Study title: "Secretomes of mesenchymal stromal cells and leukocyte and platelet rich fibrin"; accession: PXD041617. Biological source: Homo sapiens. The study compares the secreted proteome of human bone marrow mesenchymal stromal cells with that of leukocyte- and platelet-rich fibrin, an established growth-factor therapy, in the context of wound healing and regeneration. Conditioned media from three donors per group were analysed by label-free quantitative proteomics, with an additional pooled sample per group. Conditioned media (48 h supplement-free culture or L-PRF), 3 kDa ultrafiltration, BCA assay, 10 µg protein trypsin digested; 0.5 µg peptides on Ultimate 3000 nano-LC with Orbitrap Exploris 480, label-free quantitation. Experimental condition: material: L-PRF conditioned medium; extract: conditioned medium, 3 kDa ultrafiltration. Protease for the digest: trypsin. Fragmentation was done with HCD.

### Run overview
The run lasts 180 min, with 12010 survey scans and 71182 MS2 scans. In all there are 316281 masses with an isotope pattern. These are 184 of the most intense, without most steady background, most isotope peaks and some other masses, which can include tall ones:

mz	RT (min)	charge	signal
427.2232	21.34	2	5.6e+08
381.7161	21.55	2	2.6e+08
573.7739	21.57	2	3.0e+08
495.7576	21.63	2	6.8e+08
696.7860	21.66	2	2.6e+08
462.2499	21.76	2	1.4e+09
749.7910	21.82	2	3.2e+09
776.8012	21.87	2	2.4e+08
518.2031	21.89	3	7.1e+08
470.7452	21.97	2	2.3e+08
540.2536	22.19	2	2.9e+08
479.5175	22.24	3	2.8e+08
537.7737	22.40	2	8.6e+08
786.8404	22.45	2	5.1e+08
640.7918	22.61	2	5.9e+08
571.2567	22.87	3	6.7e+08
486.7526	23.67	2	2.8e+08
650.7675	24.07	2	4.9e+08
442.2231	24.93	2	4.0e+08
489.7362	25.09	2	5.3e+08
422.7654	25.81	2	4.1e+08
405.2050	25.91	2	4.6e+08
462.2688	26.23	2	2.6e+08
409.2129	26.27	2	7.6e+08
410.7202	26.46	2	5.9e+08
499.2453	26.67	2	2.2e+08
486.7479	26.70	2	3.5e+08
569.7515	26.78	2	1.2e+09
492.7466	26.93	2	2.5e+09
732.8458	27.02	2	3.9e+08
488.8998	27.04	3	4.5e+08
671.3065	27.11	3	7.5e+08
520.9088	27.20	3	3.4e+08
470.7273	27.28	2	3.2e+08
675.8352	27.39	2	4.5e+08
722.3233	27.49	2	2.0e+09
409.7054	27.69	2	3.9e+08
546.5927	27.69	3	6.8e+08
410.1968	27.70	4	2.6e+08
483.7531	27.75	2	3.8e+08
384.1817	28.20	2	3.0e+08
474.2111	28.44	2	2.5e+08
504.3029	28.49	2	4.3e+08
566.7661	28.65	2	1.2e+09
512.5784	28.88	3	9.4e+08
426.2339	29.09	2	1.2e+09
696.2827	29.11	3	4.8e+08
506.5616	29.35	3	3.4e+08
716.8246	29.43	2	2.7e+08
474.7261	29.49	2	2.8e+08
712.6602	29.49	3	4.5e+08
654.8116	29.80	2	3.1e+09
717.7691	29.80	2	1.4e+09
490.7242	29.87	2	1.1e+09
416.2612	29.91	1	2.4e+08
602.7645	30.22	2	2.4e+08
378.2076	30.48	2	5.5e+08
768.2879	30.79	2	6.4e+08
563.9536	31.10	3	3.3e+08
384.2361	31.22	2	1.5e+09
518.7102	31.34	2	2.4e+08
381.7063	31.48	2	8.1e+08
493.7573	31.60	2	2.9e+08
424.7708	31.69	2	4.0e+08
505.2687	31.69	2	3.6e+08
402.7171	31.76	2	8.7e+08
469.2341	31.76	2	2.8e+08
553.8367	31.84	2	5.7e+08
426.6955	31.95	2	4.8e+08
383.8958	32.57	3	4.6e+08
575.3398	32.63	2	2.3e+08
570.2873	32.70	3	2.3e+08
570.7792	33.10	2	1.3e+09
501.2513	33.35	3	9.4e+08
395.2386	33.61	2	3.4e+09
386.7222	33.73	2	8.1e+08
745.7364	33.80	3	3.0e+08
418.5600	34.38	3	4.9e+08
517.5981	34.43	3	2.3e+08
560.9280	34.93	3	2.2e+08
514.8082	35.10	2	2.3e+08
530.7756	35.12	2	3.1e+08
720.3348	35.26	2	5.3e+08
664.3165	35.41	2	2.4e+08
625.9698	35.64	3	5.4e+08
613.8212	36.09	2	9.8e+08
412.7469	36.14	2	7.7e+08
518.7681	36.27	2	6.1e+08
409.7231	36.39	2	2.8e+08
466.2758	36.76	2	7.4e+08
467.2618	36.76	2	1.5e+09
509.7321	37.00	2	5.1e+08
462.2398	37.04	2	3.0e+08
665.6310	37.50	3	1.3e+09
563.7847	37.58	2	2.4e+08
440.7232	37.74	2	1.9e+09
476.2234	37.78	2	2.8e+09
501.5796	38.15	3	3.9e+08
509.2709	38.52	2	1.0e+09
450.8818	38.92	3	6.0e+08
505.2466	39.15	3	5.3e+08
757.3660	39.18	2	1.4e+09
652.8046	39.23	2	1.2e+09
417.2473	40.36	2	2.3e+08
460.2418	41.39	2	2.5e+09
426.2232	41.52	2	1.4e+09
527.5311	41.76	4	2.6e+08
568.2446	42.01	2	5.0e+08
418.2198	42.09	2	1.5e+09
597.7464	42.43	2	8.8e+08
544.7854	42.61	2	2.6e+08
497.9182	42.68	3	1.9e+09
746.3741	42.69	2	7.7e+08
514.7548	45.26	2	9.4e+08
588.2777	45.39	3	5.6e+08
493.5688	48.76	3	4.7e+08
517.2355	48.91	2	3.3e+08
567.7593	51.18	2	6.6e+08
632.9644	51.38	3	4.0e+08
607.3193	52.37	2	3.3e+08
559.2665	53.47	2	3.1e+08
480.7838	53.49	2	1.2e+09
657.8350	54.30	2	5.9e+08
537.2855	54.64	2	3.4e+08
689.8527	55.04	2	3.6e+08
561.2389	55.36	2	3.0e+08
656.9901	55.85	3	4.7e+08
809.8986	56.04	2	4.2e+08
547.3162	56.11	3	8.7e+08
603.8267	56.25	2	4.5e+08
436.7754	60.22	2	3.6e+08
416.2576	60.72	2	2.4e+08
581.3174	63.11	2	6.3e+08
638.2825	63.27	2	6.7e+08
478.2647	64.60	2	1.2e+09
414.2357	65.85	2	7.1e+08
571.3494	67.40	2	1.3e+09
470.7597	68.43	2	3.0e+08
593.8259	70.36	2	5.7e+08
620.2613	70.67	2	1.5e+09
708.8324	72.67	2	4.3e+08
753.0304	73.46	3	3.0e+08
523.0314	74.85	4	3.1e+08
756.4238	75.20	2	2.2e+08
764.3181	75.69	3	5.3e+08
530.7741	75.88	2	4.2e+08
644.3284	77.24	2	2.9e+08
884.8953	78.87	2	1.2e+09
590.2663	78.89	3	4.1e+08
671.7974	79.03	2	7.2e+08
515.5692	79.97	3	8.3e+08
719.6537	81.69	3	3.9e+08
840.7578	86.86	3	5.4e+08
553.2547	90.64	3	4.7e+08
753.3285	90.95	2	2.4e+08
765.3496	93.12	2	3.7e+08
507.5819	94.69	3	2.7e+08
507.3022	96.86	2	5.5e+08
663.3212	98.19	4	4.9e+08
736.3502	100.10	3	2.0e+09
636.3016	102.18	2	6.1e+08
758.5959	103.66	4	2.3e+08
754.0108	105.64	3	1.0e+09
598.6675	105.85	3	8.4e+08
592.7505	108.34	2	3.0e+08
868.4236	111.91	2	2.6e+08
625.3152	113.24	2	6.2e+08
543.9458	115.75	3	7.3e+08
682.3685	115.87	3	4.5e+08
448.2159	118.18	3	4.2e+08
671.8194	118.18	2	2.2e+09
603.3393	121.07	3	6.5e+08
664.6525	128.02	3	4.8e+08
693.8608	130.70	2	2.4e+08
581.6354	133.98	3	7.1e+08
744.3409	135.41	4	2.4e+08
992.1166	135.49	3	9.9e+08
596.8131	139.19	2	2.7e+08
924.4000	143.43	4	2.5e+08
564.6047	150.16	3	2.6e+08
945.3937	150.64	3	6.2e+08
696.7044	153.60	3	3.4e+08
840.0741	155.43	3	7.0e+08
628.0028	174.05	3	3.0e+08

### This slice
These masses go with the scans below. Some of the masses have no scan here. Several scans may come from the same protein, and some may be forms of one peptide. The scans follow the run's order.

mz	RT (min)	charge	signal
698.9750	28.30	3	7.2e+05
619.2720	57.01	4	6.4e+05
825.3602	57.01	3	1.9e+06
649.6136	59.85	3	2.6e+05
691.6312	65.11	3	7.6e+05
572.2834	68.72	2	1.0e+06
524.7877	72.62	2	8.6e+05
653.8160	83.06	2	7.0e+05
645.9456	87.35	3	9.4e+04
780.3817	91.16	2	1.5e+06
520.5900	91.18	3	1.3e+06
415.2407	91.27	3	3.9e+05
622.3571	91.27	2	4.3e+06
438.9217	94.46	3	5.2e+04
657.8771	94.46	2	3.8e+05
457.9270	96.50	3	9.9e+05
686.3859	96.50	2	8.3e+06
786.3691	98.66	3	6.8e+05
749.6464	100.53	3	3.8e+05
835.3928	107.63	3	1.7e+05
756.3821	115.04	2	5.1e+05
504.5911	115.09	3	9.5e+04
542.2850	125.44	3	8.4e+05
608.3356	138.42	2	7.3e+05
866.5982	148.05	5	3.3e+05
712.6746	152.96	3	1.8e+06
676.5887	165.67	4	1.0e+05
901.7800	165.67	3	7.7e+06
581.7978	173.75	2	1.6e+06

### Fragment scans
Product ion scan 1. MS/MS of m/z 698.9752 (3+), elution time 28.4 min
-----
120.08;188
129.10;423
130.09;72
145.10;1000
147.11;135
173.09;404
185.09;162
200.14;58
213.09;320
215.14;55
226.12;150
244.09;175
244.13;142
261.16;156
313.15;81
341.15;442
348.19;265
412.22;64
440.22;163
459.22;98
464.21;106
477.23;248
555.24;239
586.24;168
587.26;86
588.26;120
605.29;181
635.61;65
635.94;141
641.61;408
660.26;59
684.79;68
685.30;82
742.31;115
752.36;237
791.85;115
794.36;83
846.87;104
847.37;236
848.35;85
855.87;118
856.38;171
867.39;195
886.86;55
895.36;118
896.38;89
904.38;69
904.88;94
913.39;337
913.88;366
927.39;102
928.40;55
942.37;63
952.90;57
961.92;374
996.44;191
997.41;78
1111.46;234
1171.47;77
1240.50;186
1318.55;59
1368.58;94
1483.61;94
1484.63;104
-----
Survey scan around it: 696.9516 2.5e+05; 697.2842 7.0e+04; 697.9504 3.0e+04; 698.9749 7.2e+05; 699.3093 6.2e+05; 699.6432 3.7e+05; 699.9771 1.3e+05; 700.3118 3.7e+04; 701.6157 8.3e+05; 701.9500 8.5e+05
Best match: TAPDQVDKEDEDFQESNK [99%]
Source protein: Ceruloplasmin (CP, P00450)
Explained peaks: y1 +K = 147.11, y2 +N = 261.16, y3 +S = 348.19, y4 +E = 477.23, y5 +Q = 605.29, y6 +F = 752.36, y7 +D = 867.39, y8 +E = 996.44, y9 +D = 1111.46, y10 +E = 1240.50, y11 +K = 1368.58, y11 2+ = 684.79, y12 +D = 1483.61, y12 2+ = 742.31, y13 2+ +V = 791.85, y14 2+ +Q = 855.87, y15 2+ +D = 913.39, y16 2+ +P = 961.92, y16 3+ = 641.61, b2 +TA = 173.09, y1-H2O = 129.10, y1-NH3 = 130.09, y2-NH3 = 244.13, y4-H2O = 459.22, y5-NH3 = 588.26, y14-H2O 2+ = 846.87, y14-NH3 2+ = 847.37, y15-H2O 2+ = 904.38, y15-NH3 2+ = 904.88, y16-H2O 2+ = 952.90, a2 = 145.10, internal PD-CO = 185.09, internal PD = 213.09, internal DQ = 244.09, internal PDQ = 341.15, internal PDQVD = 555.24, imm(F) = 120.08, y11 2+ isotope = 685.30

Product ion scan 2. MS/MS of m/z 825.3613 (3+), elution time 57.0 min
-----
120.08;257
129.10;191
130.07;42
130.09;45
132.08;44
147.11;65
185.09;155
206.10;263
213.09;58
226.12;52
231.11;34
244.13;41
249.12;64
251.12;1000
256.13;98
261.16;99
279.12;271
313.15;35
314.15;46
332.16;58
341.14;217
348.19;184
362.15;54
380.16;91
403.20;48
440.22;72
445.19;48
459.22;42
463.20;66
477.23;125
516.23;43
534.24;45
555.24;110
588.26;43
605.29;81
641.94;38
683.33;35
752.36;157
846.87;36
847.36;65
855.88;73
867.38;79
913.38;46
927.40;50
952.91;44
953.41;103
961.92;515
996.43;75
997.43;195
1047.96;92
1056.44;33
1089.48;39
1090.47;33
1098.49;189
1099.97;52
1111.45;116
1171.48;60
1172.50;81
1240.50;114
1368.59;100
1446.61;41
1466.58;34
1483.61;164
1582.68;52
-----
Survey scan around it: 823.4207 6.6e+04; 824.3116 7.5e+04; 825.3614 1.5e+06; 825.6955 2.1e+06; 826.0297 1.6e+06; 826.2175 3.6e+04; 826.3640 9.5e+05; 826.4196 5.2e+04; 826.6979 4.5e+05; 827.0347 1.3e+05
Relative to scan 1, this peptide measures about 379.16 Da heavier. Shared peaks include scan 1's y8, y9, y10, y11, y12, y14 2+, y15 2+ and y16 2+.
Best match: MFTTAPDQVDKEDEDFQESNK [99%]
Source protein: Ceruloplasmin (CP, P00450)
Explained peaks: y1 +K = 147.11, y2 +N = 261.16, y3 +S = 348.19, y4 +E = 477.23, y5 +Q = 605.29, y6 +F = 752.36, y7 +D = 867.38, y8 +E = 996.43, y9 +D = 1111.45, y10 +E = 1240.50, y11 +K = 1368.59, y12 +D = 1483.61, y13 +V = 1582.68, y14 2+ +Q = 855.88, y15 2+ +D = 913.38, y16 2+ +P = 961.92, y17 2+ +A = 997.43, y18 2+ +T = 1047.96, y19 2+ +T = 1098.49, b2 +MF = 279.12, b3 +T = 380.16, y1-H2O = 129.10, y1-NH3 = 130.09, y2-NH3 = 244.13, y4-H2O = 459.22, y5-NH3 = 588.26, y12-NH3 = 1466.58, y14-H2O 2+ = 846.87, y14-NH3 2+ = 847.36, y16-H2O 2+ = 952.91, y16-NH3 2+ = 953.41, y19-H2O 2+ = 1089.48, b3-H2O = 362.15, b4-H2O = 463.20, b5-H2O = 534.24, a2 = 251.12, internal PD-CO = 185.09, internal PD = 213.09, internal FT-H2O = 231.11, internal FT = 249.12, internal PDQ = 341.14, internal PDQV = 440.22, internal PDQVD = 555.24, internal PDQVDK = 683.33, imm(F) = 120.08

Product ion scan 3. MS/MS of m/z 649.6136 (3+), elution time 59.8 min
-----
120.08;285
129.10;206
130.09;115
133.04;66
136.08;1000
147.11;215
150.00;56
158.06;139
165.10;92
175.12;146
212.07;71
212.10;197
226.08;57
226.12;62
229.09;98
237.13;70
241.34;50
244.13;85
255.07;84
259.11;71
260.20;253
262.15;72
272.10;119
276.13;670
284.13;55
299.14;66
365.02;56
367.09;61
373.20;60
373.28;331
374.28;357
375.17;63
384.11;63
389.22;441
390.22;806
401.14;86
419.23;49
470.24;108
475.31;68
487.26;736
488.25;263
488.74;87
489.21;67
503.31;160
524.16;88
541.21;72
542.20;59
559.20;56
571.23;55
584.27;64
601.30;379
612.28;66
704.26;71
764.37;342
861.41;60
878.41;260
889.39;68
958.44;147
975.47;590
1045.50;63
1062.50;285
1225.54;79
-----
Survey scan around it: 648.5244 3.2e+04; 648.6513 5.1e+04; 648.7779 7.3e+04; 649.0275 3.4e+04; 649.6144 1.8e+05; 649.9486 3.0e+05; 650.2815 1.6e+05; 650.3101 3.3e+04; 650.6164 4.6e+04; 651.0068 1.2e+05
Best match: [Carbamyl]-NNEGTYYSPNYNPQSR [90%]
Source protein: Ceruloplasmin (CP, P00450)
Explained peaks: y1 +R = 175.12, y2 +S = 262.15, y4 +PQ = 487.26, y4 2+ = 244.13, y5 +N = 601.30, y6 +Y = 764.37, y7 +N = 878.41, y8 +P = 975.47, y9 +S = 1062.50, y10 +Y = 1225.54, b1 +[Carbamyl]-N = 158.06, b2 +N = 272.10, b3 +E = 401.14, b5 +GT = 559.20, y4-NH3 = 470.24, y5-NH3 = 584.27, y8-NH3 = 958.44, b2-NH3 = 255.07, b3-NH3 = 384.11, b5-H2O = 541.21, b6-H2O = 704.26, internal PN = 212.10, internal PQ = 226.12, internal PNY = 375.17, imm(Y) = 136.08

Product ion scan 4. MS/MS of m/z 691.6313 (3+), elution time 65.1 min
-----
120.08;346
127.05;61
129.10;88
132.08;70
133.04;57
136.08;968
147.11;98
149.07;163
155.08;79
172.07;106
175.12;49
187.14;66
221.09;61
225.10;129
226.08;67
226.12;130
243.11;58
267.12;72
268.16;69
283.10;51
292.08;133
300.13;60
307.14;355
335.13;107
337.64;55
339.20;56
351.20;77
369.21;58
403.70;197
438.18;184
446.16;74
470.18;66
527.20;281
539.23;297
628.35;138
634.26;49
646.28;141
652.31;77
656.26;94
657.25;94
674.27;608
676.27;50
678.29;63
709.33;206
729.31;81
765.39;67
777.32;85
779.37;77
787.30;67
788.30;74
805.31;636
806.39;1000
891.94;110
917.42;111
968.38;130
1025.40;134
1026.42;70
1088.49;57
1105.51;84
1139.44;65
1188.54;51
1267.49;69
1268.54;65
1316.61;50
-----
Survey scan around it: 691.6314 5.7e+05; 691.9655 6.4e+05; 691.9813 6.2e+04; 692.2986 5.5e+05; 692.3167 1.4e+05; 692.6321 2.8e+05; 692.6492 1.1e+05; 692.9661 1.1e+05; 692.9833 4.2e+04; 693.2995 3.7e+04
Best match: HSMNGFMYGNQPGLTMC[Carbamidomethyl]K [99%]
Source protein: Ceruloplasmin (CP, P00450)
Explained peaks: y1 +K = 147.11, y2 +C[Carbamidomethyl] = 307.14, y3 +M = 438.18, y4 +T = 539.23, y5 +L = 652.31, y6 +G = 709.33, y7 +P = 806.39, y7 2+ = 403.70, y10 +GNQ = 1105.51, b2 +HS = 225.10, b4 +MN = 470.18, b5 +G = 527.20, b6 +F = 674.27, b6 2+ = 337.64, b7 +M = 805.31, b8 +Y = 968.38, b9 +G = 1025.40, b10 +N = 1139.44, b11 +Q = 1267.49, y1-H2O = 129.10, y8-NH3 = 917.42, y10-NH3 = 1088.49, b6-H2O = 656.26, b6-NH3 = 657.25, b7-H2O = 787.30, a6 = 646.28, a7 = 777.32, internal PG = 155.08, internal NG = 172.07, internal YG = 221.09, internal QP = 226.12, internal NQ = 243.11, internal PGL = 268.16, internal MC[Carbamidomethyl] = 292.08, internal GNQ = 300.13, internal YGN = 335.13, internal PGLT = 369.21, imm(F) = 120.08, imm(C(cam)) = 133.04, imm(Y) = 136.08

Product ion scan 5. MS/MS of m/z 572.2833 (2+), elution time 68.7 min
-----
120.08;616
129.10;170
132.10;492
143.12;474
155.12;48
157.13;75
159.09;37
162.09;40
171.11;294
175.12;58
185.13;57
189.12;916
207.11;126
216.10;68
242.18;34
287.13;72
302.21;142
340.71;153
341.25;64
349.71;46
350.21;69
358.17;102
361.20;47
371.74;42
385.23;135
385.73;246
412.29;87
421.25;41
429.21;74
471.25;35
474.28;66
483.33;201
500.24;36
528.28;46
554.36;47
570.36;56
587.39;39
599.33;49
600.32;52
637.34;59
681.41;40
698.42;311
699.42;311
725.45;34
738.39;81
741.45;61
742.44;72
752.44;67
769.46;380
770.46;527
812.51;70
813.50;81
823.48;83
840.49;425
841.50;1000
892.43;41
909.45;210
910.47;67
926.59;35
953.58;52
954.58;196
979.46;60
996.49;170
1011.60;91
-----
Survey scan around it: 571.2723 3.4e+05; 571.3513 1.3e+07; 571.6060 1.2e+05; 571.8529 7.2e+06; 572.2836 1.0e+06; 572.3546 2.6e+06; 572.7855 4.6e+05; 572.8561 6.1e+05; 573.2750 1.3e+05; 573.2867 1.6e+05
Best match: FSGNTYLWR [95%]
Source protein: Ceruloplasmin (CP, P00450)
Explained peaks: y1 +R = 175.12, y2 +W = 361.20, y3 +L = 474.28, y4 +Y = 637.34, y5 +T = 738.39, y7 +GN = 909.45, y8 +S = 996.49, y7-NH3 = 892.43, y8-NH3 = 979.46, a2 = 207.11, imm(F) = 120.08, imm(W) = 159.09

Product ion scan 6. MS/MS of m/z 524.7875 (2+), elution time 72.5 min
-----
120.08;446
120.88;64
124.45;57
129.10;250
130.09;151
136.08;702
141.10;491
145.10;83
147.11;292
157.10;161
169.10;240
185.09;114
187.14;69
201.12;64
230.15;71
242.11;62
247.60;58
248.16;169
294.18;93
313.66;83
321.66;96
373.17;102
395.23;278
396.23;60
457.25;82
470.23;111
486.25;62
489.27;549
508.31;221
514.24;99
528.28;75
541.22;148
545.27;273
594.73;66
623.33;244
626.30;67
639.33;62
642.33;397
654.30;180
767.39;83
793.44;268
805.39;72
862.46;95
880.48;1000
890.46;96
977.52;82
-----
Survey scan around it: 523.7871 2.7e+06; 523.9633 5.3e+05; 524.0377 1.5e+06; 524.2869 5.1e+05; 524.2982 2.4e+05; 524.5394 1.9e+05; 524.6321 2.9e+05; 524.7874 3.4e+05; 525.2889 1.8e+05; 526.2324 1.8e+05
Best match: APSGIDIFTK [99%]
Source protein: Ceruloplasmin (CP, P00450)
Explained peaks: y1 +K = 147.11, y2 +T = 248.16, y3 +F = 395.23, y4 +I = 508.31, y5 +D = 623.33, y7 +GI = 793.44, y8 +S = 880.48, y9 +P = 977.52, y9 2+ = 489.27, b2 +AP = 169.10, y1-H2O = 129.10, y1-NH3 = 130.09, y2-H2O = 230.15, y8-H2O = 862.46, a2 = 141.10, internal PS-CO = 157.10, internal PS = 185.09, internal PSG = 242.11, internal PSGID = 470.23, imm(F) = 120.08

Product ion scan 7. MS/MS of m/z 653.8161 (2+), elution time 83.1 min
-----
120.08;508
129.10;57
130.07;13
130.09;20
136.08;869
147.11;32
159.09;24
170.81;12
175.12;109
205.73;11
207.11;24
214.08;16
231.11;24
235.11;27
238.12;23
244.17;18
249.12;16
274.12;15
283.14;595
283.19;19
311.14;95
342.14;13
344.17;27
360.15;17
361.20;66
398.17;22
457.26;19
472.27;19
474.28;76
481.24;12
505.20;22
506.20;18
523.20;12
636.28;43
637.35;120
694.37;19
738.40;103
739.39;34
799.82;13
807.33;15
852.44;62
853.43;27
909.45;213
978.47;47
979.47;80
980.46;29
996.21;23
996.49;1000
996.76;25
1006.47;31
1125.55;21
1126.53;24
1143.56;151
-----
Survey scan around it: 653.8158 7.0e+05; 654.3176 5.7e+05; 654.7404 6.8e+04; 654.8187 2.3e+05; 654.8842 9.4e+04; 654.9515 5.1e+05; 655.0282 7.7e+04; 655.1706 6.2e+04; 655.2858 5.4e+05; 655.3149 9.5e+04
Relative to scan 5, the neutral mass is about 163.07 Da heavier. Recurring here: scan 5's y1, y2, y3, y4, y5, y7 and y8.
Best match: YFSGNTYLWR [99%]
Source protein: Ceruloplasmin (CP, P00450)
Explained peaks: y1 +R = 175.12, y2 +W = 361.20, y3 +L = 474.28, y4 +Y = 637.35, y5 +T = 738.40, y6 +N = 852.44, y7 +G = 909.45, y8 +S = 996.49, y9 +F = 1143.56, b2 +YF = 311.14, b3 +S = 398.17, y2-NH3 = 344.17, y3-NH3 = 457.26, y8-H2O = 978.47, y8-NH3 = 979.47, y9-H2O = 1125.55, y9-NH3 = 1126.53, a2 = 283.14, internal FS-CO = 207.11, internal FS = 235.11, internal SGNT = 360.15, imm(F) = 120.08, imm(Y) = 136.08, imm(W) = 159.09

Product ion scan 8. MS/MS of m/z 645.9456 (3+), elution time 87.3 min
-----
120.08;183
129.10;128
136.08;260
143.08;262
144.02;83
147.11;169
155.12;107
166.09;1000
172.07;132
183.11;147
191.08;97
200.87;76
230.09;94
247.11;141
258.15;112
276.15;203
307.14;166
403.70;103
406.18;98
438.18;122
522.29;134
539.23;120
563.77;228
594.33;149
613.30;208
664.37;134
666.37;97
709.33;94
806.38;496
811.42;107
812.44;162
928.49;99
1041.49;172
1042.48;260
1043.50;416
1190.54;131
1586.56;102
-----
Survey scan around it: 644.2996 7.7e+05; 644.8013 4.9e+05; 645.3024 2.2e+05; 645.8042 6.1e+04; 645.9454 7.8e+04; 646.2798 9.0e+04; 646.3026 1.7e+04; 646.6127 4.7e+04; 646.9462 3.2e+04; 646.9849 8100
Against scan 4, the neutral mass is about 137.06 Da lighter. Recurring here: scan 4's y1, y2, y3, y4, y6, y7 and y7 2+.
Best match: SMNGFMYGNQPGLTMC[Carbamidomethyl]K [90%]
Source protein: Ceruloplasmin (CP, P00450)
Explained peaks: y1 +K = 147.11, y2 +C[Carbamidomethyl] = 307.14, y3 +M = 438.18, y4 +T = 539.23, y6 +GL = 709.33, y7 +P = 806.38, y7 2+ = 403.70, y1-H2O = 129.10, a2 = 191.08, imm(F) = 120.08, imm(Y) = 136.08

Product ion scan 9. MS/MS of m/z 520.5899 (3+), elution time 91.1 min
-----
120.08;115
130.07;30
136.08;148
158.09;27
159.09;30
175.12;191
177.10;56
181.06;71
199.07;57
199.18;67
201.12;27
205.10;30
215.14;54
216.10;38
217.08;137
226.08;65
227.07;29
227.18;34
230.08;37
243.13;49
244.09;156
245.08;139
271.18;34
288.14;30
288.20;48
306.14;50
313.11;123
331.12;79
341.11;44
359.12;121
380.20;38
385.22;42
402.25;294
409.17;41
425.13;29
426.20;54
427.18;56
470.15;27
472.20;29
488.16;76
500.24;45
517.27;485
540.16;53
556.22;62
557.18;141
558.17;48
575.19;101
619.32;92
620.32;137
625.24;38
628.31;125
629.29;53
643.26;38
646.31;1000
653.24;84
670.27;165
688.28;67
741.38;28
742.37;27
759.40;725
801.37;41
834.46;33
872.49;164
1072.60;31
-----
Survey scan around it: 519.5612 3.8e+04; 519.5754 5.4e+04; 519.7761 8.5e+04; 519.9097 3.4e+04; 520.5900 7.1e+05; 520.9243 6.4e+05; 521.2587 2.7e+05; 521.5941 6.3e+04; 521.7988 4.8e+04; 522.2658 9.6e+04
Best match: DENESLLLEDNIR [99%]
Source protein: Ceruloplasmin (CP, P00450)
Explained peaks: y1 +R = 175.12, y2 +I = 288.20, y3 +N = 402.25, y4 +D = 517.27, y5 +E = 646.31, y6 +L = 759.40, y6 2+ = 380.20, y7 +L = 872.49, y9 +SL = 1072.60, b2 +DE = 245.08, b3 +N = 359.12, b4 +E = 488.16, b5 +S = 575.19, b6 +L = 688.28, b7 +L = 801.37, y1-NH3 = 158.09, y2-NH3 = 271.18, y3-NH3 = 385.22, y4-NH3 = 500.24, y5-H2O = 628.31, y5-NH3 = 629.29, y6-H2O = 741.38, y6-NH3 = 742.37, b2-H2O = 227.07, b3-H2O = 341.11, b4-H2O = 470.15, b5-H2O = 557.18, b6-H2O = 670.27, a2 = 217.08, a3 = 331.12, internal LL-CO = 199.18, internal SL = 201.12, internal LE-CO = 215.14, internal EN-CO = 216.10, internal EN-H2O = 226.08, internal LL = 227.18, internal DN = 230.08, internal LE = 243.13, internal EN = 244.09, internal LEDN = 472.20

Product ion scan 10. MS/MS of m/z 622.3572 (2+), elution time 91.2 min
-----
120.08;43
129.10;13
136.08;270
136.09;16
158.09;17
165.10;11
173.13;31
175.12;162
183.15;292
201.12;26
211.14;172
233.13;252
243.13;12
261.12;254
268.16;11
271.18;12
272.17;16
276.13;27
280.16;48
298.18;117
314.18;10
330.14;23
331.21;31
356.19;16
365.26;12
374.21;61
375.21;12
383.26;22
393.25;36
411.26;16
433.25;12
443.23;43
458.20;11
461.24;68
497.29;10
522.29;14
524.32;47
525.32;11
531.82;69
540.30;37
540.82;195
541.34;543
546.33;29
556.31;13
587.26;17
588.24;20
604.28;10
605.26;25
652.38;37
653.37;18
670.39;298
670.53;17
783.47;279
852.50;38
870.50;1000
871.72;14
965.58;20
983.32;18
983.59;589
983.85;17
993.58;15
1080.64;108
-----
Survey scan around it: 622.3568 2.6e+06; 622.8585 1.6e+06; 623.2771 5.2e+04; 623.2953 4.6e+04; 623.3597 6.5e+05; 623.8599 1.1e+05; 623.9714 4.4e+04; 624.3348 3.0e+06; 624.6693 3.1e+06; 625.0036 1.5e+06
Best match: YPLSIEPIGVR [99%]
Source protein: Ceruloplasmin (CP, P00450)
Explained peaks: y1 +R = 175.12, y3 +GV = 331.21, y5 +PI = 541.34, y5 2+ = 271.18, y6 +E = 670.39, y7 +I = 783.47, y8 +S = 870.50, y9 +L = 983.59, y10 +P = 1080.64, y10 2+ = 540.82, b2 +YP = 261.12, b3 +L = 374.21, b4 +S = 461.24, y1-NH3 = 158.09, y3-NH3 = 314.18, y5-NH3 = 524.32, y6-H2O = 652.38, y8-H2O = 852.50, y9-H2O = 965.58, y10-H2O 2+ = 531.82, b3-H2O = 356.19, b4-H2O = 443.23, b5-H2O = 556.31, a2 = 233.13, a4 = 433.25, internal LS-CO = 173.13, internal PL-CO = 183.15, internal LS = 201.12, internal PL = 211.14, internal IE = 243.13, internal PIG = 268.16, internal PLS-H2O = 280.16, internal PLS = 298.18, internal PLSI = 411.26, internal PLSIE = 540.30, imm(Y) = 136.08

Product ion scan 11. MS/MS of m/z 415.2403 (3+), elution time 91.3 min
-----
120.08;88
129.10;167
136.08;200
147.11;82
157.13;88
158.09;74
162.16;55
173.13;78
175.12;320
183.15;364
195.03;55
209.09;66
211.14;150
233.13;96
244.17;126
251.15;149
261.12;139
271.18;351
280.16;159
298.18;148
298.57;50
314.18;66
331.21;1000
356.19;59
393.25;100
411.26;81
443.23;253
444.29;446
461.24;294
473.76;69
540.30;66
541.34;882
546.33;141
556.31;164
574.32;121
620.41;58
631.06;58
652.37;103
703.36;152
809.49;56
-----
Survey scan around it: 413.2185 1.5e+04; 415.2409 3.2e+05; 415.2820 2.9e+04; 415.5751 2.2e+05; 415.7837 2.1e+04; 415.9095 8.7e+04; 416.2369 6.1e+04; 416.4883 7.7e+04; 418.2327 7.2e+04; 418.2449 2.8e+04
The same neutral mass as scan 10, in a different charge state and at about the same time. The peaks in common include that scan's b2, b4, y1, y3, y5 and y5 2+.
Best match: YPLSIEPIGVR [99%]
Source protein: Ceruloplasmin (CP, P00450)
Explained peaks: y1 +R = 175.12, y3 +GV = 331.21, y4 +I = 444.29, y5 +P = 541.34, y5 2+ = 271.18, b2 +YP = 261.12, b4 +LS = 461.24, b5 +I = 574.32, b6 +E = 703.36, y1-NH3 = 158.09, y3-NH3 = 314.18, y6-H2O = 652.37, b3-H2O = 356.19, b4-H2O = 443.23, b5-H2O = 556.31, a2 = 233.13, a5 = 546.33, internal PL-CO = 183.15, internal PL = 211.14, internal PLS-H2O = 280.16, internal PLS = 298.18, internal PLSI = 411.26, internal PLSIE = 540.30, imm(Y) = 136.08

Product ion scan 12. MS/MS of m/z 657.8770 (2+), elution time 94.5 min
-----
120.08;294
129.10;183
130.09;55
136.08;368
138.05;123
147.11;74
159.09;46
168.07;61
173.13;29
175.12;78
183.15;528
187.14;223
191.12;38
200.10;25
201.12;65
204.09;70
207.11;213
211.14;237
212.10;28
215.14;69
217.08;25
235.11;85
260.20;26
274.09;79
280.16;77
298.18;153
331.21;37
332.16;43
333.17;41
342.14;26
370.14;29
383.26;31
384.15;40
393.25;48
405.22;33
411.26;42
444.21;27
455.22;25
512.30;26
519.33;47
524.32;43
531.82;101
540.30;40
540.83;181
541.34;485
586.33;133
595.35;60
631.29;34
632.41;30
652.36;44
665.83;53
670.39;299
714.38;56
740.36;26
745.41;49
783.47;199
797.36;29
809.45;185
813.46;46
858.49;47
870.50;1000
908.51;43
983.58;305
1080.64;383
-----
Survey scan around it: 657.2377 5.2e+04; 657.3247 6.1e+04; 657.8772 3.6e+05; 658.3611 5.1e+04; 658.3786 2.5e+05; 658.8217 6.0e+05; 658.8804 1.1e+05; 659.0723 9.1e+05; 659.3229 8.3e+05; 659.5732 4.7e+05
Against scan 10, this peptide measures about 71.04 Da heavier. Recurring here: scan 10's y3, y5, y6, y7, y8, y9, y10 and y10 2+. Moved by the same mass: that scan's b2 to 332.16 (b3 here).
Best match: AYPLSIEPIGVR [99%]
Source protein: Ceruloplasmin (CP, P00450)
Explained peaks: y1 +R = 175.12, y3 +GV = 331.21, y5 +PI = 541.34, y6 +E = 670.39, y7 +I = 783.47, y8 +S = 870.50, y9 +L = 983.58, y10 +P = 1080.64, y10 2+ = 540.83, b2 +AY = 235.11, b3 +P = 332.16, y5-NH3 = 524.32, y10-H2O 2+ = 531.82, a2 = 207.11, internal LS-CO = 173.13, internal PL-CO = 183.15, internal LS = 201.12, internal PL = 211.14, internal PLS-H2O = 280.16, internal PLS = 298.18, internal PLSI = 411.26, internal PLSIE = 540.30, imm(Y) = 136.08

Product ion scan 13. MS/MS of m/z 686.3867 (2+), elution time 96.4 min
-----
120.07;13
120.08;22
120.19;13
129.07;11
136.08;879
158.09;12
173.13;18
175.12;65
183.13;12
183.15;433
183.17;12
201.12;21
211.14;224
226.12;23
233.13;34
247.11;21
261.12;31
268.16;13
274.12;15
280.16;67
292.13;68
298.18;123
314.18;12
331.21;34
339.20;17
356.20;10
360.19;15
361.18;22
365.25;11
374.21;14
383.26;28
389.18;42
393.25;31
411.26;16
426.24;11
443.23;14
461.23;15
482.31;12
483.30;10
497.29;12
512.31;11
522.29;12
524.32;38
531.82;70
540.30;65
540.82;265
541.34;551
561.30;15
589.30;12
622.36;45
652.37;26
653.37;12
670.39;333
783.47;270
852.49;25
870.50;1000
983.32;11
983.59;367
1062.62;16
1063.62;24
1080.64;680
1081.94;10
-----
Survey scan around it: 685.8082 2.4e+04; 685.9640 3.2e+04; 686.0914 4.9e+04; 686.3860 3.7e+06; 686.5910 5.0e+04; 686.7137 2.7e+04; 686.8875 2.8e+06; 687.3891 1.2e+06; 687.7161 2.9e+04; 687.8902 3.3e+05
Relative to scan 12, this peptide measures about 57.02 Da heavier. Shared peaks include that scan's y3, y5, y6, y7, y8, y9, y10 and y10 2+. Shifted by that mass: scan 12's b2 to 292.13 (b3 here), b3 to 389.18 (b4 here).
Best match: GAYPLSIEPIGVR [99%]
Source protein: Ceruloplasmin (CP, P00450)
Explained peaks: y1 +R = 175.12, y3 +GV = 331.21, y5 +PI = 541.34, y6 +E = 670.39, y7 +I = 783.47, y8 +S = 870.50, y9 +L = 983.59, y10 +P = 1080.64, y10 2+ = 540.82, y11 2+ +Y = 622.36, b2 +GA = 129.07, b3 +Y = 292.13, b4 +P = 389.18, b6 +LS = 589.30, y1-NH3 = 158.09, y3-NH3 = 314.18, y5-NH3 = 524.32, y6-H2O = 652.37, y6-NH3 = 653.37, y8-H2O = 852.49, y10-H2O = 1062.62, y10-NH3 = 1063.62, y10-H2O 2+ = 531.82, b3-H2O = 274.12, a4 = 361.18, a6 = 561.30, internal LS-CO = 173.13, internal PL-CO = 183.15, internal LS = 201.12, internal PL = 211.14, internal YP-CO = 233.13, internal YP = 261.12, internal PIG = 268.16, internal PLS-H2O = 280.16, internal PLS = 298.18, internal YPL = 374.21, internal PLSI = 411.26, internal PLSIE = 540.30, imm(Y) = 136.08

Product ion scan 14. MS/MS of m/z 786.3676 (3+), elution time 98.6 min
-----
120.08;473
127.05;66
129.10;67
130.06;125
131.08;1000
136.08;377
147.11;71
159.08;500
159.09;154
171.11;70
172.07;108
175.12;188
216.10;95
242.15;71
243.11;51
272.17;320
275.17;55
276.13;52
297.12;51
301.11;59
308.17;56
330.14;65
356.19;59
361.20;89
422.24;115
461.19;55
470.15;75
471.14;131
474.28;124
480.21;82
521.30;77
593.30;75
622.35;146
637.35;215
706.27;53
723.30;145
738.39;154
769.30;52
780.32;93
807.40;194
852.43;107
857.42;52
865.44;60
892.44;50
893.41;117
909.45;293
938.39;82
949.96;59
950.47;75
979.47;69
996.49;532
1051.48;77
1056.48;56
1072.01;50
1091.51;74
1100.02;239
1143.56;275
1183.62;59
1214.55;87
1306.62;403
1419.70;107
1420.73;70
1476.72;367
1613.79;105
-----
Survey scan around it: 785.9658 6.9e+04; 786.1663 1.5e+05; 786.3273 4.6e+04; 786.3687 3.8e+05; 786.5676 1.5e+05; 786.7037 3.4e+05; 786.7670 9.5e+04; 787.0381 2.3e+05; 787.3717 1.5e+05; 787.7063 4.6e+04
Relative to scan 7, this peptide measures about 1050.46 Da heavier. Shared peaks include scan 7's y2, y3, y4, y5, y6, y7, y8 and y9.
Best match: SAGNEADVHGIYFSGNTYLWR [99%]
Source protein: Ceruloplasmin (CP, P00450)
Explained peaks: y1 +R = 175.12, y2 +W = 361.20, y3 +L = 474.28, y4 +Y = 637.35, y5 +T = 738.39, y6 +N = 852.43, y7 +G = 909.45, y8 +S = 996.49, y9 +F = 1143.56, y10 +Y = 1306.62, y11 +I = 1419.70, y12 +G = 1476.72, y13 +H = 1613.79, y13 2+ = 807.40, y16 2+ +ADV = 949.96, y19 2+ +GNE = 1100.02, b2 +SA = 159.08, b3 +G = 216.10, b4 +N = 330.14, b10 = 938.39, b11 +I = 1051.48, b12 +Y = 1214.55, y7-NH3 = 892.44, y8-NH3 = 979.47, y19-NH3 2+ = 1091.51, b10-NH3 2+ = 461.19, a2 = 131.08, internal GI = 171.11, internal GN = 172.07, internal AGN = 243.11, internal GNE = 301.11, internal HGI = 308.17, imm(F) = 120.08, imm(Y) = 136.08, imm(W) = 159.09, y16 2+ isotope = 950.47

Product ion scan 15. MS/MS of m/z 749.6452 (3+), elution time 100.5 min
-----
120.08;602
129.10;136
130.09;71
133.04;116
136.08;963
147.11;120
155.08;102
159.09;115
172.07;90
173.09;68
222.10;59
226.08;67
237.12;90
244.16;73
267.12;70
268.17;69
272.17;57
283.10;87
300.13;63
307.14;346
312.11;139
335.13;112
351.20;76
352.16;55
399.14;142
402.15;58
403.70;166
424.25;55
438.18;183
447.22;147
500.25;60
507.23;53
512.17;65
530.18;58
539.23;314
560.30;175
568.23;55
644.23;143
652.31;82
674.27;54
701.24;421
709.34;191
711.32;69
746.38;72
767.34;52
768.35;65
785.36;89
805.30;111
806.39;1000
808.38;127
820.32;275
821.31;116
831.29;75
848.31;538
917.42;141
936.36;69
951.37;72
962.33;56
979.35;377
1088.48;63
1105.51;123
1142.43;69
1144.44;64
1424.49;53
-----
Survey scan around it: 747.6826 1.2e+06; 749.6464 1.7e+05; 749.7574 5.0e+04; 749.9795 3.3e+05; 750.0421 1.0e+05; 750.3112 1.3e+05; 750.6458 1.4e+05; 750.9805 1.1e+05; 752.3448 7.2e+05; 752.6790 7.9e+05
Relative to scan 4, this peptide measures about 174.04 Da heavier. The peaks in common include scan 4's y2, y3, y4, y5, y6, y7, y7 2+ and y10. Moved by the same mass: that scan's b2 to 399.14 (b3 here), b4 to 644.23 (b5 here), b5 to 701.24 (b6 here), b6 to 848.31 (b7 here), b7 to 979.35 (b8 here).
Best match: [Carbamyl]-MHSMNGFMYGNQPGLTMC[Carbamidomethyl]K [90%]
Source protein: Ceruloplasmin (CP, P00450)
Explained peaks: y1 +K = 147.11, y2 +C[Carbamidomethyl] = 307.14, y3 +M = 438.18, y4 +T = 539.23, y5 +L = 652.31, y6 +G = 709.34, y7 +P = 806.39, y7 2+ = 403.70, y10 +GNQ = 1105.51, b2 +[Carbamyl]-MH = 312.11, b3 +S = 399.14, b4 +M = 530.18, b5 +N = 644.23, b6 +G = 701.24, b7 +F = 848.31, b8 +M = 979.35, b9 +Y = 1142.43, y1-H2O = 129.10, y1-NH3 = 130.09, y8-NH3 = 917.42, y10-NH3 = 1088.48, b4-H2O = 512.17, b7-NH3 = 831.29, b8-NH3 = 962.33, b12-NH3 = 1424.49, a7 = 820.32, a8 = 951.37, internal PG = 155.08, internal NG = 172.07, internal PGL = 268.17, internal GNQ = 300.13, internal YGN = 335.13, imm(F) = 120.08, imm(C(cam)) = 133.04, imm(Y) = 136.08

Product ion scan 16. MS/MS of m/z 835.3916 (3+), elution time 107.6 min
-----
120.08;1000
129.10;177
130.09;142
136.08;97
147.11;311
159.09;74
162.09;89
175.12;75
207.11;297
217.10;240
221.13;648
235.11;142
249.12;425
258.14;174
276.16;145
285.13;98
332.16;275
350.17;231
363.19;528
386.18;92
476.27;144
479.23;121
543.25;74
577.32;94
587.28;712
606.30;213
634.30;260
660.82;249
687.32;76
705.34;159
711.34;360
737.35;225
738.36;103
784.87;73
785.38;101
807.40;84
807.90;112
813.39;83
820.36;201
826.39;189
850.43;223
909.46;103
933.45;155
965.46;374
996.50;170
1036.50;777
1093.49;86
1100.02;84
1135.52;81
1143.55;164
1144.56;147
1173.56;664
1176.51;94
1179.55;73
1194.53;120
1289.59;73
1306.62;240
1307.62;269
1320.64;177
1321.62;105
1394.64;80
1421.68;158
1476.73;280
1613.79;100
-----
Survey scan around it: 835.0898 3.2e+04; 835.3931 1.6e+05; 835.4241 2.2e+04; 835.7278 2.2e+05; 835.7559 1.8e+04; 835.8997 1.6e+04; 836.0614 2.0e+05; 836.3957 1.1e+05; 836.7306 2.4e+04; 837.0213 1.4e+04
Compared with scan 14, the neutral mass is about 147.07 Da heavier. Recurring here: that scan's y7, y8, y9, y10, y12, y13, y13 2+ and y19 2+.
Best match: FSAGNEADVHGIYFSGNTYLWR [90%]
Source protein: Ceruloplasmin (CP, P00450)
Explained peaks: y1 +R = 175.12, y7 = 909.46, y8 +S = 996.50, y9 +F = 1143.55, y10 +Y = 1306.62, y12 +GI = 1476.73, y13 +H = 1613.79, y13 2+ = 807.40, y19 2+ = 1100.02, y20 2+ +A = 1135.52, b2 +FS = 235.11, y10-NH3 = 1289.59, b2-H2O = 217.10, a2 = 207.11, imm(F) = 120.08, imm(Y) = 136.08, imm(W) = 159.09, y13 2+ isotope = 807.90, y10 isotope = 1307.62

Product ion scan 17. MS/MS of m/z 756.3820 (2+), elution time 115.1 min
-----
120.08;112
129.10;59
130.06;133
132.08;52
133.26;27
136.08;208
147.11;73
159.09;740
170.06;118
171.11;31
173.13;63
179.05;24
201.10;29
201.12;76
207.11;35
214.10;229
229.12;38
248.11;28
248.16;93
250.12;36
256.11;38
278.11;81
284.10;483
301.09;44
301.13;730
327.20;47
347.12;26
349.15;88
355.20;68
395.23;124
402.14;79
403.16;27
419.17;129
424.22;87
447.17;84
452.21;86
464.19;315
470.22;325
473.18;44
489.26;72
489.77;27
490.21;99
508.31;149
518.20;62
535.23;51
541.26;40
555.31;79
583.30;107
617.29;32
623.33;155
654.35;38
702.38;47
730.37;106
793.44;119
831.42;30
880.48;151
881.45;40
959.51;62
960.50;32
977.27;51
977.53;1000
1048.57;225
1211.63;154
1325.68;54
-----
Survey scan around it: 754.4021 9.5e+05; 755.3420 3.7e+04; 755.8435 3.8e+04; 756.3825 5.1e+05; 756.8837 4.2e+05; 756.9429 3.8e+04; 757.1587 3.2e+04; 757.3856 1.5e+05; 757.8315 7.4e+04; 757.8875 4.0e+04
Relative to scan 6, the neutral mass is about 463.19 Da heavier. The peaks in common include that scan's y2, y3, y4, y5, y7, y8, y9 and y9 2+.
Best match: WNYAPSGIDIFTK [99%]
Source protein: Ceruloplasmin (CP, P00450)
Explained peaks: y1 +K = 147.11, y2 +T = 248.16, y3 +F = 395.23, y4 +I = 508.31, y5 +D = 623.33, y7 +GI = 793.44, y8 +S = 880.48, y9 +P = 977.53, y9 2+ = 489.26, y10 +A = 1048.57, y11 +Y = 1211.63, y12 +N = 1325.68, b2 +WN = 301.13, b3 +Y = 464.19, b4 +A = 535.23, y1-H2O = 129.10, y9-H2O = 959.51, y9-NH3 = 960.50, y12-H2O 2+ = 654.35, b2-NH3 = 284.10, b3-NH3 = 447.17, b4-NH3 = 518.20, internal GI = 171.11, internal ID-CO = 201.12, internal ID = 229.12, internal NY-CO = 250.12, internal NY = 278.11, internal NYA = 349.15, internal PSGI = 355.20, internal PSGID = 470.22, internal PSGIDI = 583.30, imm(F) = 120.08, imm(Y) = 136.08, imm(W) = 159.09

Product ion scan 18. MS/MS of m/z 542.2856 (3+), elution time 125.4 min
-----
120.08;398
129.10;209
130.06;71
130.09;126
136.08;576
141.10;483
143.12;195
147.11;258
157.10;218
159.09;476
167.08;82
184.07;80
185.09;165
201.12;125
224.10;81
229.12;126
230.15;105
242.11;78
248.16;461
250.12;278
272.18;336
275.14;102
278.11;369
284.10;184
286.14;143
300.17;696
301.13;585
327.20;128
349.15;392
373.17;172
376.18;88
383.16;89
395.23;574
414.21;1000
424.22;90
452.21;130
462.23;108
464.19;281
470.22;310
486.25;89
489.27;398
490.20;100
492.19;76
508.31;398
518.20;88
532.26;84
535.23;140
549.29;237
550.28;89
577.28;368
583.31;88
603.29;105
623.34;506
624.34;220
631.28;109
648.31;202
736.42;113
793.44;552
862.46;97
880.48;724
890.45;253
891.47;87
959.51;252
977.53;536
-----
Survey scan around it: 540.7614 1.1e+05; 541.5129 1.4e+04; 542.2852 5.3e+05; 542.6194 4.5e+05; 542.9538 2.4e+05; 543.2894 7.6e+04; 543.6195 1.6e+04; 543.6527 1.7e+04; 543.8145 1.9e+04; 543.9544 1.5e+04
Compared with scan 17, the neutral mass is about 113.09 Da heavier. Recurring here: scan 17's y2, y3, y4, y5, y7, y8, y9 and y9 2+. Moved by the same mass: scan 17's b2 to 414.21 (b3 here), b3 to 577.28 (b4 here), b4 to 648.31 (b5 here).
Best match: IWNYAPSGIDIFTK [99%]
Source protein: Ceruloplasmin (CP, P00450)
Explained peaks: y1 +K = 147.11, y2 +T = 248.16, y3 +F = 395.23, y4 +I = 508.31, y5 +D = 623.34, y6 +I = 736.42, y7 +G = 793.44, y8 +S = 880.48, y9 +P = 977.53, y9 2+ = 489.27, b2 +IW = 300.17, b3 +N = 414.21, b4 +Y = 577.28, b5 +A = 648.31, y1-H2O = 129.10, y1-NH3 = 130.09, y2-H2O = 230.15, y8-H2O = 862.46, y9-H2O = 959.51, b5-NH3 = 631.28, a2 = 272.18, internal PS-CO = 157.10, internal PS-H2O = 167.08, internal PS = 185.09, internal ID-CO = 201.12, internal PSG-H2O = 224.10, internal ID = 229.12, internal PSG = 242.11, internal NY-CO = 250.12, internal NY = 278.11, internal GID = 286.14, internal WN = 301.13, internal NYA = 349.15, internal SGID = 373.17, internal DIF = 376.18, internal WNY = 464.19, internal PSGID = 470.22, internal WNYA = 535.23, internal PSGIDI = 583.31, imm(F) = 120.08, imm(Y) = 136.08, imm(W) = 159.09

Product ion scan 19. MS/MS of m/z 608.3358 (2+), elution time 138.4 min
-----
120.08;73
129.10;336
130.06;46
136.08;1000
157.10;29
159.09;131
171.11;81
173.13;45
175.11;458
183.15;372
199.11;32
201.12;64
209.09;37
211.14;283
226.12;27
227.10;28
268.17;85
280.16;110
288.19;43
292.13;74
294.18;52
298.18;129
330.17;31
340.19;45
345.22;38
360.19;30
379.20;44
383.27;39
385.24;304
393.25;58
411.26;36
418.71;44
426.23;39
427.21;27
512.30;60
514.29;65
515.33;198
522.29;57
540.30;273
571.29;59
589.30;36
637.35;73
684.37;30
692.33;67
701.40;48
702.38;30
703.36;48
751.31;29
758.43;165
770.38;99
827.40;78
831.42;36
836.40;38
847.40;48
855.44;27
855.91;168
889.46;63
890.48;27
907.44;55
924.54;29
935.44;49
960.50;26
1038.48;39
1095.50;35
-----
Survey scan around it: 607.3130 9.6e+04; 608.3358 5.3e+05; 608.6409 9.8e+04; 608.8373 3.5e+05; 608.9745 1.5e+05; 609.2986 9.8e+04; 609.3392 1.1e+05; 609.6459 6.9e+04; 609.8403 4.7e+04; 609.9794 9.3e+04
Against scan 13, this peptide measures about 156.10 Da lighter. The peaks in common include that scan's b3 and b6. Shifted by that mass: that scan's y3 to 175.11 (y2 here), y5 to 385.24 (y4 here), y6 to 514.29 (y5 here), y10 to 924.54 (y9 here).
Best match: GAYPLSIEPIGV [99%]
Source protein: Ceruloplasmin (CP, P00450)
Explained peaks: y2 +GV = 175.11, y3 +I = 288.19, y4 +P = 385.24, y5 +E = 514.29, y9 = 924.54, b3 +GAY = 292.13, b6 +PLS = 589.30, b7 +I = 702.38, b8 +E = 831.42, y2-H2O = 157.10, b6-H2O = 571.29, b7-H2O = 684.37, internal PIG = 268.17, internal PLS-H2O = 280.16, internal PLS = 298.18, internal SIE = 330.17, internal IEP = 340.19, internal PLSI = 411.26, internal SIEP = 427.21, internal PLSIE = 540.30, internal PLSIEP = 637.35, imm(Y) = 136.08

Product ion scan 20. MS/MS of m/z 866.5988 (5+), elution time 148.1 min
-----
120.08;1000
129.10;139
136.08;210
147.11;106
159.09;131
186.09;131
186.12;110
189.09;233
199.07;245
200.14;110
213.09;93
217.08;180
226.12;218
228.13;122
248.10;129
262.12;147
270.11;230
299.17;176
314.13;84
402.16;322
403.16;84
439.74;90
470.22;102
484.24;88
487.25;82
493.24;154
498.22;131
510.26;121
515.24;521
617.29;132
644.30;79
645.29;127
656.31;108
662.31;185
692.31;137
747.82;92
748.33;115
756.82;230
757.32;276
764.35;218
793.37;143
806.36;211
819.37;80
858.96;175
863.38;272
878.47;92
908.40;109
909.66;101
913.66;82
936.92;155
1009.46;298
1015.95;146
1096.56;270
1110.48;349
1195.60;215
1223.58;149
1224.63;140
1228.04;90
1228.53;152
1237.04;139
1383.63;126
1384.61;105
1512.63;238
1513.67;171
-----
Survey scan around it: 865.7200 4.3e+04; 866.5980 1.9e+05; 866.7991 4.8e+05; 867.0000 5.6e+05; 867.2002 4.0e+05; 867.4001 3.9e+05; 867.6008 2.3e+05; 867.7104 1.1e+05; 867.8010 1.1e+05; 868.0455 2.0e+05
Best match: DTANLFPQTSLTLHMWPDTEGTFNVEC[Carbamidomethyl]LTTDHYTGGMK [90%]
Source protein: Ceruloplasmin (CP, P00450)
Explained peaks: y1 +K = 147.11, y5 = 493.24, y6 +Y = 656.31, y7 +H = 793.37, y8 +D = 908.40, y10 +TT = 1110.48, y11 +L = 1223.58, y12 +C[Carbamidomethyl] = 1383.63, y12 2+ = 692.31, y13 +E = 1512.63, y13 2+ = 756.82, y14 2+ +V = 806.36, y15 2+ +N = 863.38, y16 2+ +F = 936.92, y18 2+ +GT = 1015.95, y22 2+ = 1237.04, b2 +DT = 217.08, b4 +AN = 402.16, b5 +L = 515.24, b6 +F = 662.31, y1-H2O = 129.10, y13-H2O 2+ = 747.82, y22-H2O 2+ = 1228.04, y22-NH3 2+ = 1228.53, b2-H2O = 199.07, b3-H2O = 270.11, b5-NH3 = 498.22, b6-H2O = 644.30, b6-NH3 = 645.29, a2 = 189.09, a5 = 487.25, internal AN = 186.09, internal NL-CO = 200.14, internal PD = 213.09, internal PQ = 226.12, internal NL = 228.13, internal FN = 262.12, internal ANL = 299.17, internal PDT = 314.13, imm(F) = 120.08, imm(Y) = 136.08, imm(W) = 159.09, y13-H2O 2+ isotope = 748.33

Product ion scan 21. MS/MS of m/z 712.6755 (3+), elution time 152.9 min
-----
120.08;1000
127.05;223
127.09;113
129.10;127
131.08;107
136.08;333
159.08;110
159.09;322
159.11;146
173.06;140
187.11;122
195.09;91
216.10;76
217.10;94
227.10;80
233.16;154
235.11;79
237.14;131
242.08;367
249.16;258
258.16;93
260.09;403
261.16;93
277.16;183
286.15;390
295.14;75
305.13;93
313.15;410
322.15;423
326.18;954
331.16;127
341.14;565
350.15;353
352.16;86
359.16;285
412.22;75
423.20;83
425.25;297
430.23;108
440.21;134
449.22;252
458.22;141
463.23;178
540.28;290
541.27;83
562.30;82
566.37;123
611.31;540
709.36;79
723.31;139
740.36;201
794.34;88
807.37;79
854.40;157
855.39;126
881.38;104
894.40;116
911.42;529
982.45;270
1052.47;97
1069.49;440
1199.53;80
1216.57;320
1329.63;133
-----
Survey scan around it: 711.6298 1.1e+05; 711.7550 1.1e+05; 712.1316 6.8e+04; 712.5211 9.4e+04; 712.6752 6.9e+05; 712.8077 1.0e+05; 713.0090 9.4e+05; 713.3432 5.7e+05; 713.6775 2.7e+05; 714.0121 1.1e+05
Best match: GDSVVWYLFSAGNEADVHGI [99%]
Source protein: Ceruloplasmin (CP, P00450)
Explained peaks: y3 +HGI = 326.18, y4 +V = 425.25, y5 +D = 540.28, y6 +A = 611.31, y7 +E = 740.36, y8 +N = 854.40, y9 +G = 911.42, y10 +A = 982.45, y11 +S = 1069.49, y12 +F = 1216.57, y13 +L = 1329.63, b2 +GD = 173.06, b3 +S = 260.09, b4 +V = 359.16, b5 +V = 458.22, b7 +WY = 807.37, y9-NH3 = 894.40, y11-NH3 = 1052.47, y12-NH3 = 1199.53, b3-H2O = 242.08, b4-H2O = 341.14, b5-H2O = 440.21, a4 = 331.16, a5 = 430.23, internal SA-CO = 131.08, internal SA = 159.08, internal SV-CO = 159.11, internal SV = 187.11, internal HG = 195.09, internal SAG = 216.10, internal FS-H2O = 217.10, internal LF-CO = 233.16, internal FS = 235.11, internal VH = 237.14, internal YL-CO = 249.16, internal VW-CO = 258.16, internal LF = 261.16, internal YL = 277.16, internal VW = 286.15, internal WY-CO = 322.15, internal WY = 350.15, internal DVH = 352.16, internal ADVH = 423.20, internal VWY = 449.22, internal WYL = 463.23, internal VWYL = 562.30, imm(F) = 120.08, imm(Y) = 136.08, imm(W) = 159.09

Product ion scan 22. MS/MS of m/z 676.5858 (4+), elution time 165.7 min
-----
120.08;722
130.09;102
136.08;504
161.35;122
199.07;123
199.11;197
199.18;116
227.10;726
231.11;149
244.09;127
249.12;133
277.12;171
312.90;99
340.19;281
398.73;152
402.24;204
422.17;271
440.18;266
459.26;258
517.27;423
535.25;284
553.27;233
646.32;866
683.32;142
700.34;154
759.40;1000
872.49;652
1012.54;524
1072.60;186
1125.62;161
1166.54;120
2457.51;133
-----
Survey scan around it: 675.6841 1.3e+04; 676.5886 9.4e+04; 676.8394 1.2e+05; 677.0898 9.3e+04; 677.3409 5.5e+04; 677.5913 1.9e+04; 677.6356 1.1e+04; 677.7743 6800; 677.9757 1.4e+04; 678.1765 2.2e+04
Against scan 9, the neutral mass is about 1143.57 Da heavier. Shared peaks include scan 9's y3, y4, y5, y6, y7 and y9.
Best match: EFYLFPTVFDENESLLLEDNIR [90%]
Source protein: Ceruloplasmin (CP, P00450)
Explained peaks: y3 +NIR = 402.24, y4 +D = 517.27, y5 +E = 646.32, y6 +L = 759.40, y7 +L = 872.49, y9 +SL = 1072.60, b2 +EF = 277.12, b4 +YL = 553.27, b5 +F = 700.34, b3-H2O = 422.17, b4-H2O = 535.25, a2 = 249.12, internal PT = 199.11, internal EN = 244.09, imm(F) = 120.08, imm(Y) = 136.08

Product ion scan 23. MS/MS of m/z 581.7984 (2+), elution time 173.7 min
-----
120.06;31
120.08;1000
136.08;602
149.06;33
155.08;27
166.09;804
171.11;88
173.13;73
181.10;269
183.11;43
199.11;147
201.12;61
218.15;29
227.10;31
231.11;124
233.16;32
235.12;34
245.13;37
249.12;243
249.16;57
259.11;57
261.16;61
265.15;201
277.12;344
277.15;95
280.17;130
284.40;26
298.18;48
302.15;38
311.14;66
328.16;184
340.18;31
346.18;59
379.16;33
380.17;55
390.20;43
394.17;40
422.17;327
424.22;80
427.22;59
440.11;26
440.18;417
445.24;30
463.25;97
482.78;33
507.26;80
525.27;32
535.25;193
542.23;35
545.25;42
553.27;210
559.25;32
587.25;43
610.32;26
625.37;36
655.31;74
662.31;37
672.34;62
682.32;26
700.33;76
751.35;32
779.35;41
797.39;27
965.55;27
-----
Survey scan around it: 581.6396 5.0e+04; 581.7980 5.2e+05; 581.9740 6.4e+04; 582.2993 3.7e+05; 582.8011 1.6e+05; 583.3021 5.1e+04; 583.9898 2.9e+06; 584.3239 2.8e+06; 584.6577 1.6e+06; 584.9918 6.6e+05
Against scan 22, the neutral mass is about 1540.73 Da lighter. Recurring here: that scan's b2, b4 and b5.
Best match: EFYLFPTVF [90%]
Source protein: Ceruloplasmin (CP, P00450)
Explained peaks: y1 +F = 166.09, y2 +V = 265.15, y4 +PT = 463.25, y5 +F = 610.32, b2 +EF = 277.12, b3 +Y = 440.18, b4 +L = 553.27, b5 +F = 700.33, b6 +P = 797.39, y4-H2O = 445.24, b2-H2O = 259.11, b3-H2O = 422.17, b4-H2O = 535.25, b5-H2O = 682.32, a2 = 249.12, a4 = 525.27, a5 = 672.34, internal PT-CO = 171.11, internal TV-CO = 173.13, internal PT-H2O = 181.10, internal TV-H2O = 183.11, internal PT = 199.11, internal TV = 201.12, internal LF-CO = 233.16, internal FP = 245.13, internal YL-CO = 249.16, internal LF = 261.16, internal YL = 277.15, internal PTV-H2O = 280.17, internal PTV = 298.18, internal FY = 311.14, internal FPT-H2O = 328.16, internal FPT = 346.18, internal FYL = 424.22, imm(F) = 120.08, imm(Y) = 136.08

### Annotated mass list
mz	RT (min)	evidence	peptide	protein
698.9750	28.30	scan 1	TAPDQVDKEDEDFQESNK	CP
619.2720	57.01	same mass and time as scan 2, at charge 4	MFTTAPDQVDKEDEDFQESNK	CP
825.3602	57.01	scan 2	MFTTAPDQVDKEDEDFQESNK	CP
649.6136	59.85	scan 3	[Carbamyl]-NNEGTYYSPNYNPQSR	CP
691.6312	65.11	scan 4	HSMNGFMYGNQPGLTMC[Carbamidomethyl]K	CP
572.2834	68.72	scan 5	FSGNTYLWR	CP
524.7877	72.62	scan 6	APSGIDIFTK	CP
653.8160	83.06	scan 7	YFSGNTYLWR	CP
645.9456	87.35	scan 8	SMNGFMYGNQPGLTMC[Carbamidomethyl]K	CP
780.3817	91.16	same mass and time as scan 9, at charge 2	DENESLLLEDNIR	CP
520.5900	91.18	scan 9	DENESLLLEDNIR	CP
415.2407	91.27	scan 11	YPLSIEPIGVR	CP
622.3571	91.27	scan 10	YPLSIEPIGVR	CP
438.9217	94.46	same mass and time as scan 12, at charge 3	AYPLSIEPIGVR	CP
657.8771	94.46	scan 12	AYPLSIEPIGVR	CP
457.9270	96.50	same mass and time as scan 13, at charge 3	GAYPLSIEPIGVR	CP
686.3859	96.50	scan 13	GAYPLSIEPIGVR	CP
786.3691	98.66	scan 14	SAGNEADVHGIYFSGNTYLWR	CP
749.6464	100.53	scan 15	[Carbamyl]-MHSMNGFMYGNQPGLTMC[Carbamidomethyl]K	CP
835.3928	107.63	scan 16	FSAGNEADVHGIYFSGNTYLWR	CP
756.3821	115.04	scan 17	WNYAPSGIDIFTK	CP
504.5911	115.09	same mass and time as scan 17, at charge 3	WNYAPSGIDIFTK	CP
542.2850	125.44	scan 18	IWNYAPSGIDIFTK	CP
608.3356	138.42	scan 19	GAYPLSIEPIGV	CP
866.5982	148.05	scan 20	DTANLFPQTSLTLHMWPDTEGTFNVEC[Carbamidomethyl]LTTDHYTGGMK	CP
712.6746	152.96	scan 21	GDSVVWYLFSAGNEADVHGI	CP
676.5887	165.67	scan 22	EFYLFPTVFDENESLLLEDNIR	CP
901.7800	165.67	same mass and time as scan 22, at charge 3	EFYLFPTVFDENESLLLEDNIR	CP
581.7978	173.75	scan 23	EFYLFPTVF	CP

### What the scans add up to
- Scans 1, 2, 3, 4, 5, 6, 7, 8, 9, 10, 11, 12, 13, 14, 15, 16, 17, 18, 19, 20, 21, 22 and 23: 22 peptides of Ceruloplasmin (CP, P00450). These scans cover residues 382-395, 469-481, 485-500, 577-668 and 673-710 of its 1065 residues.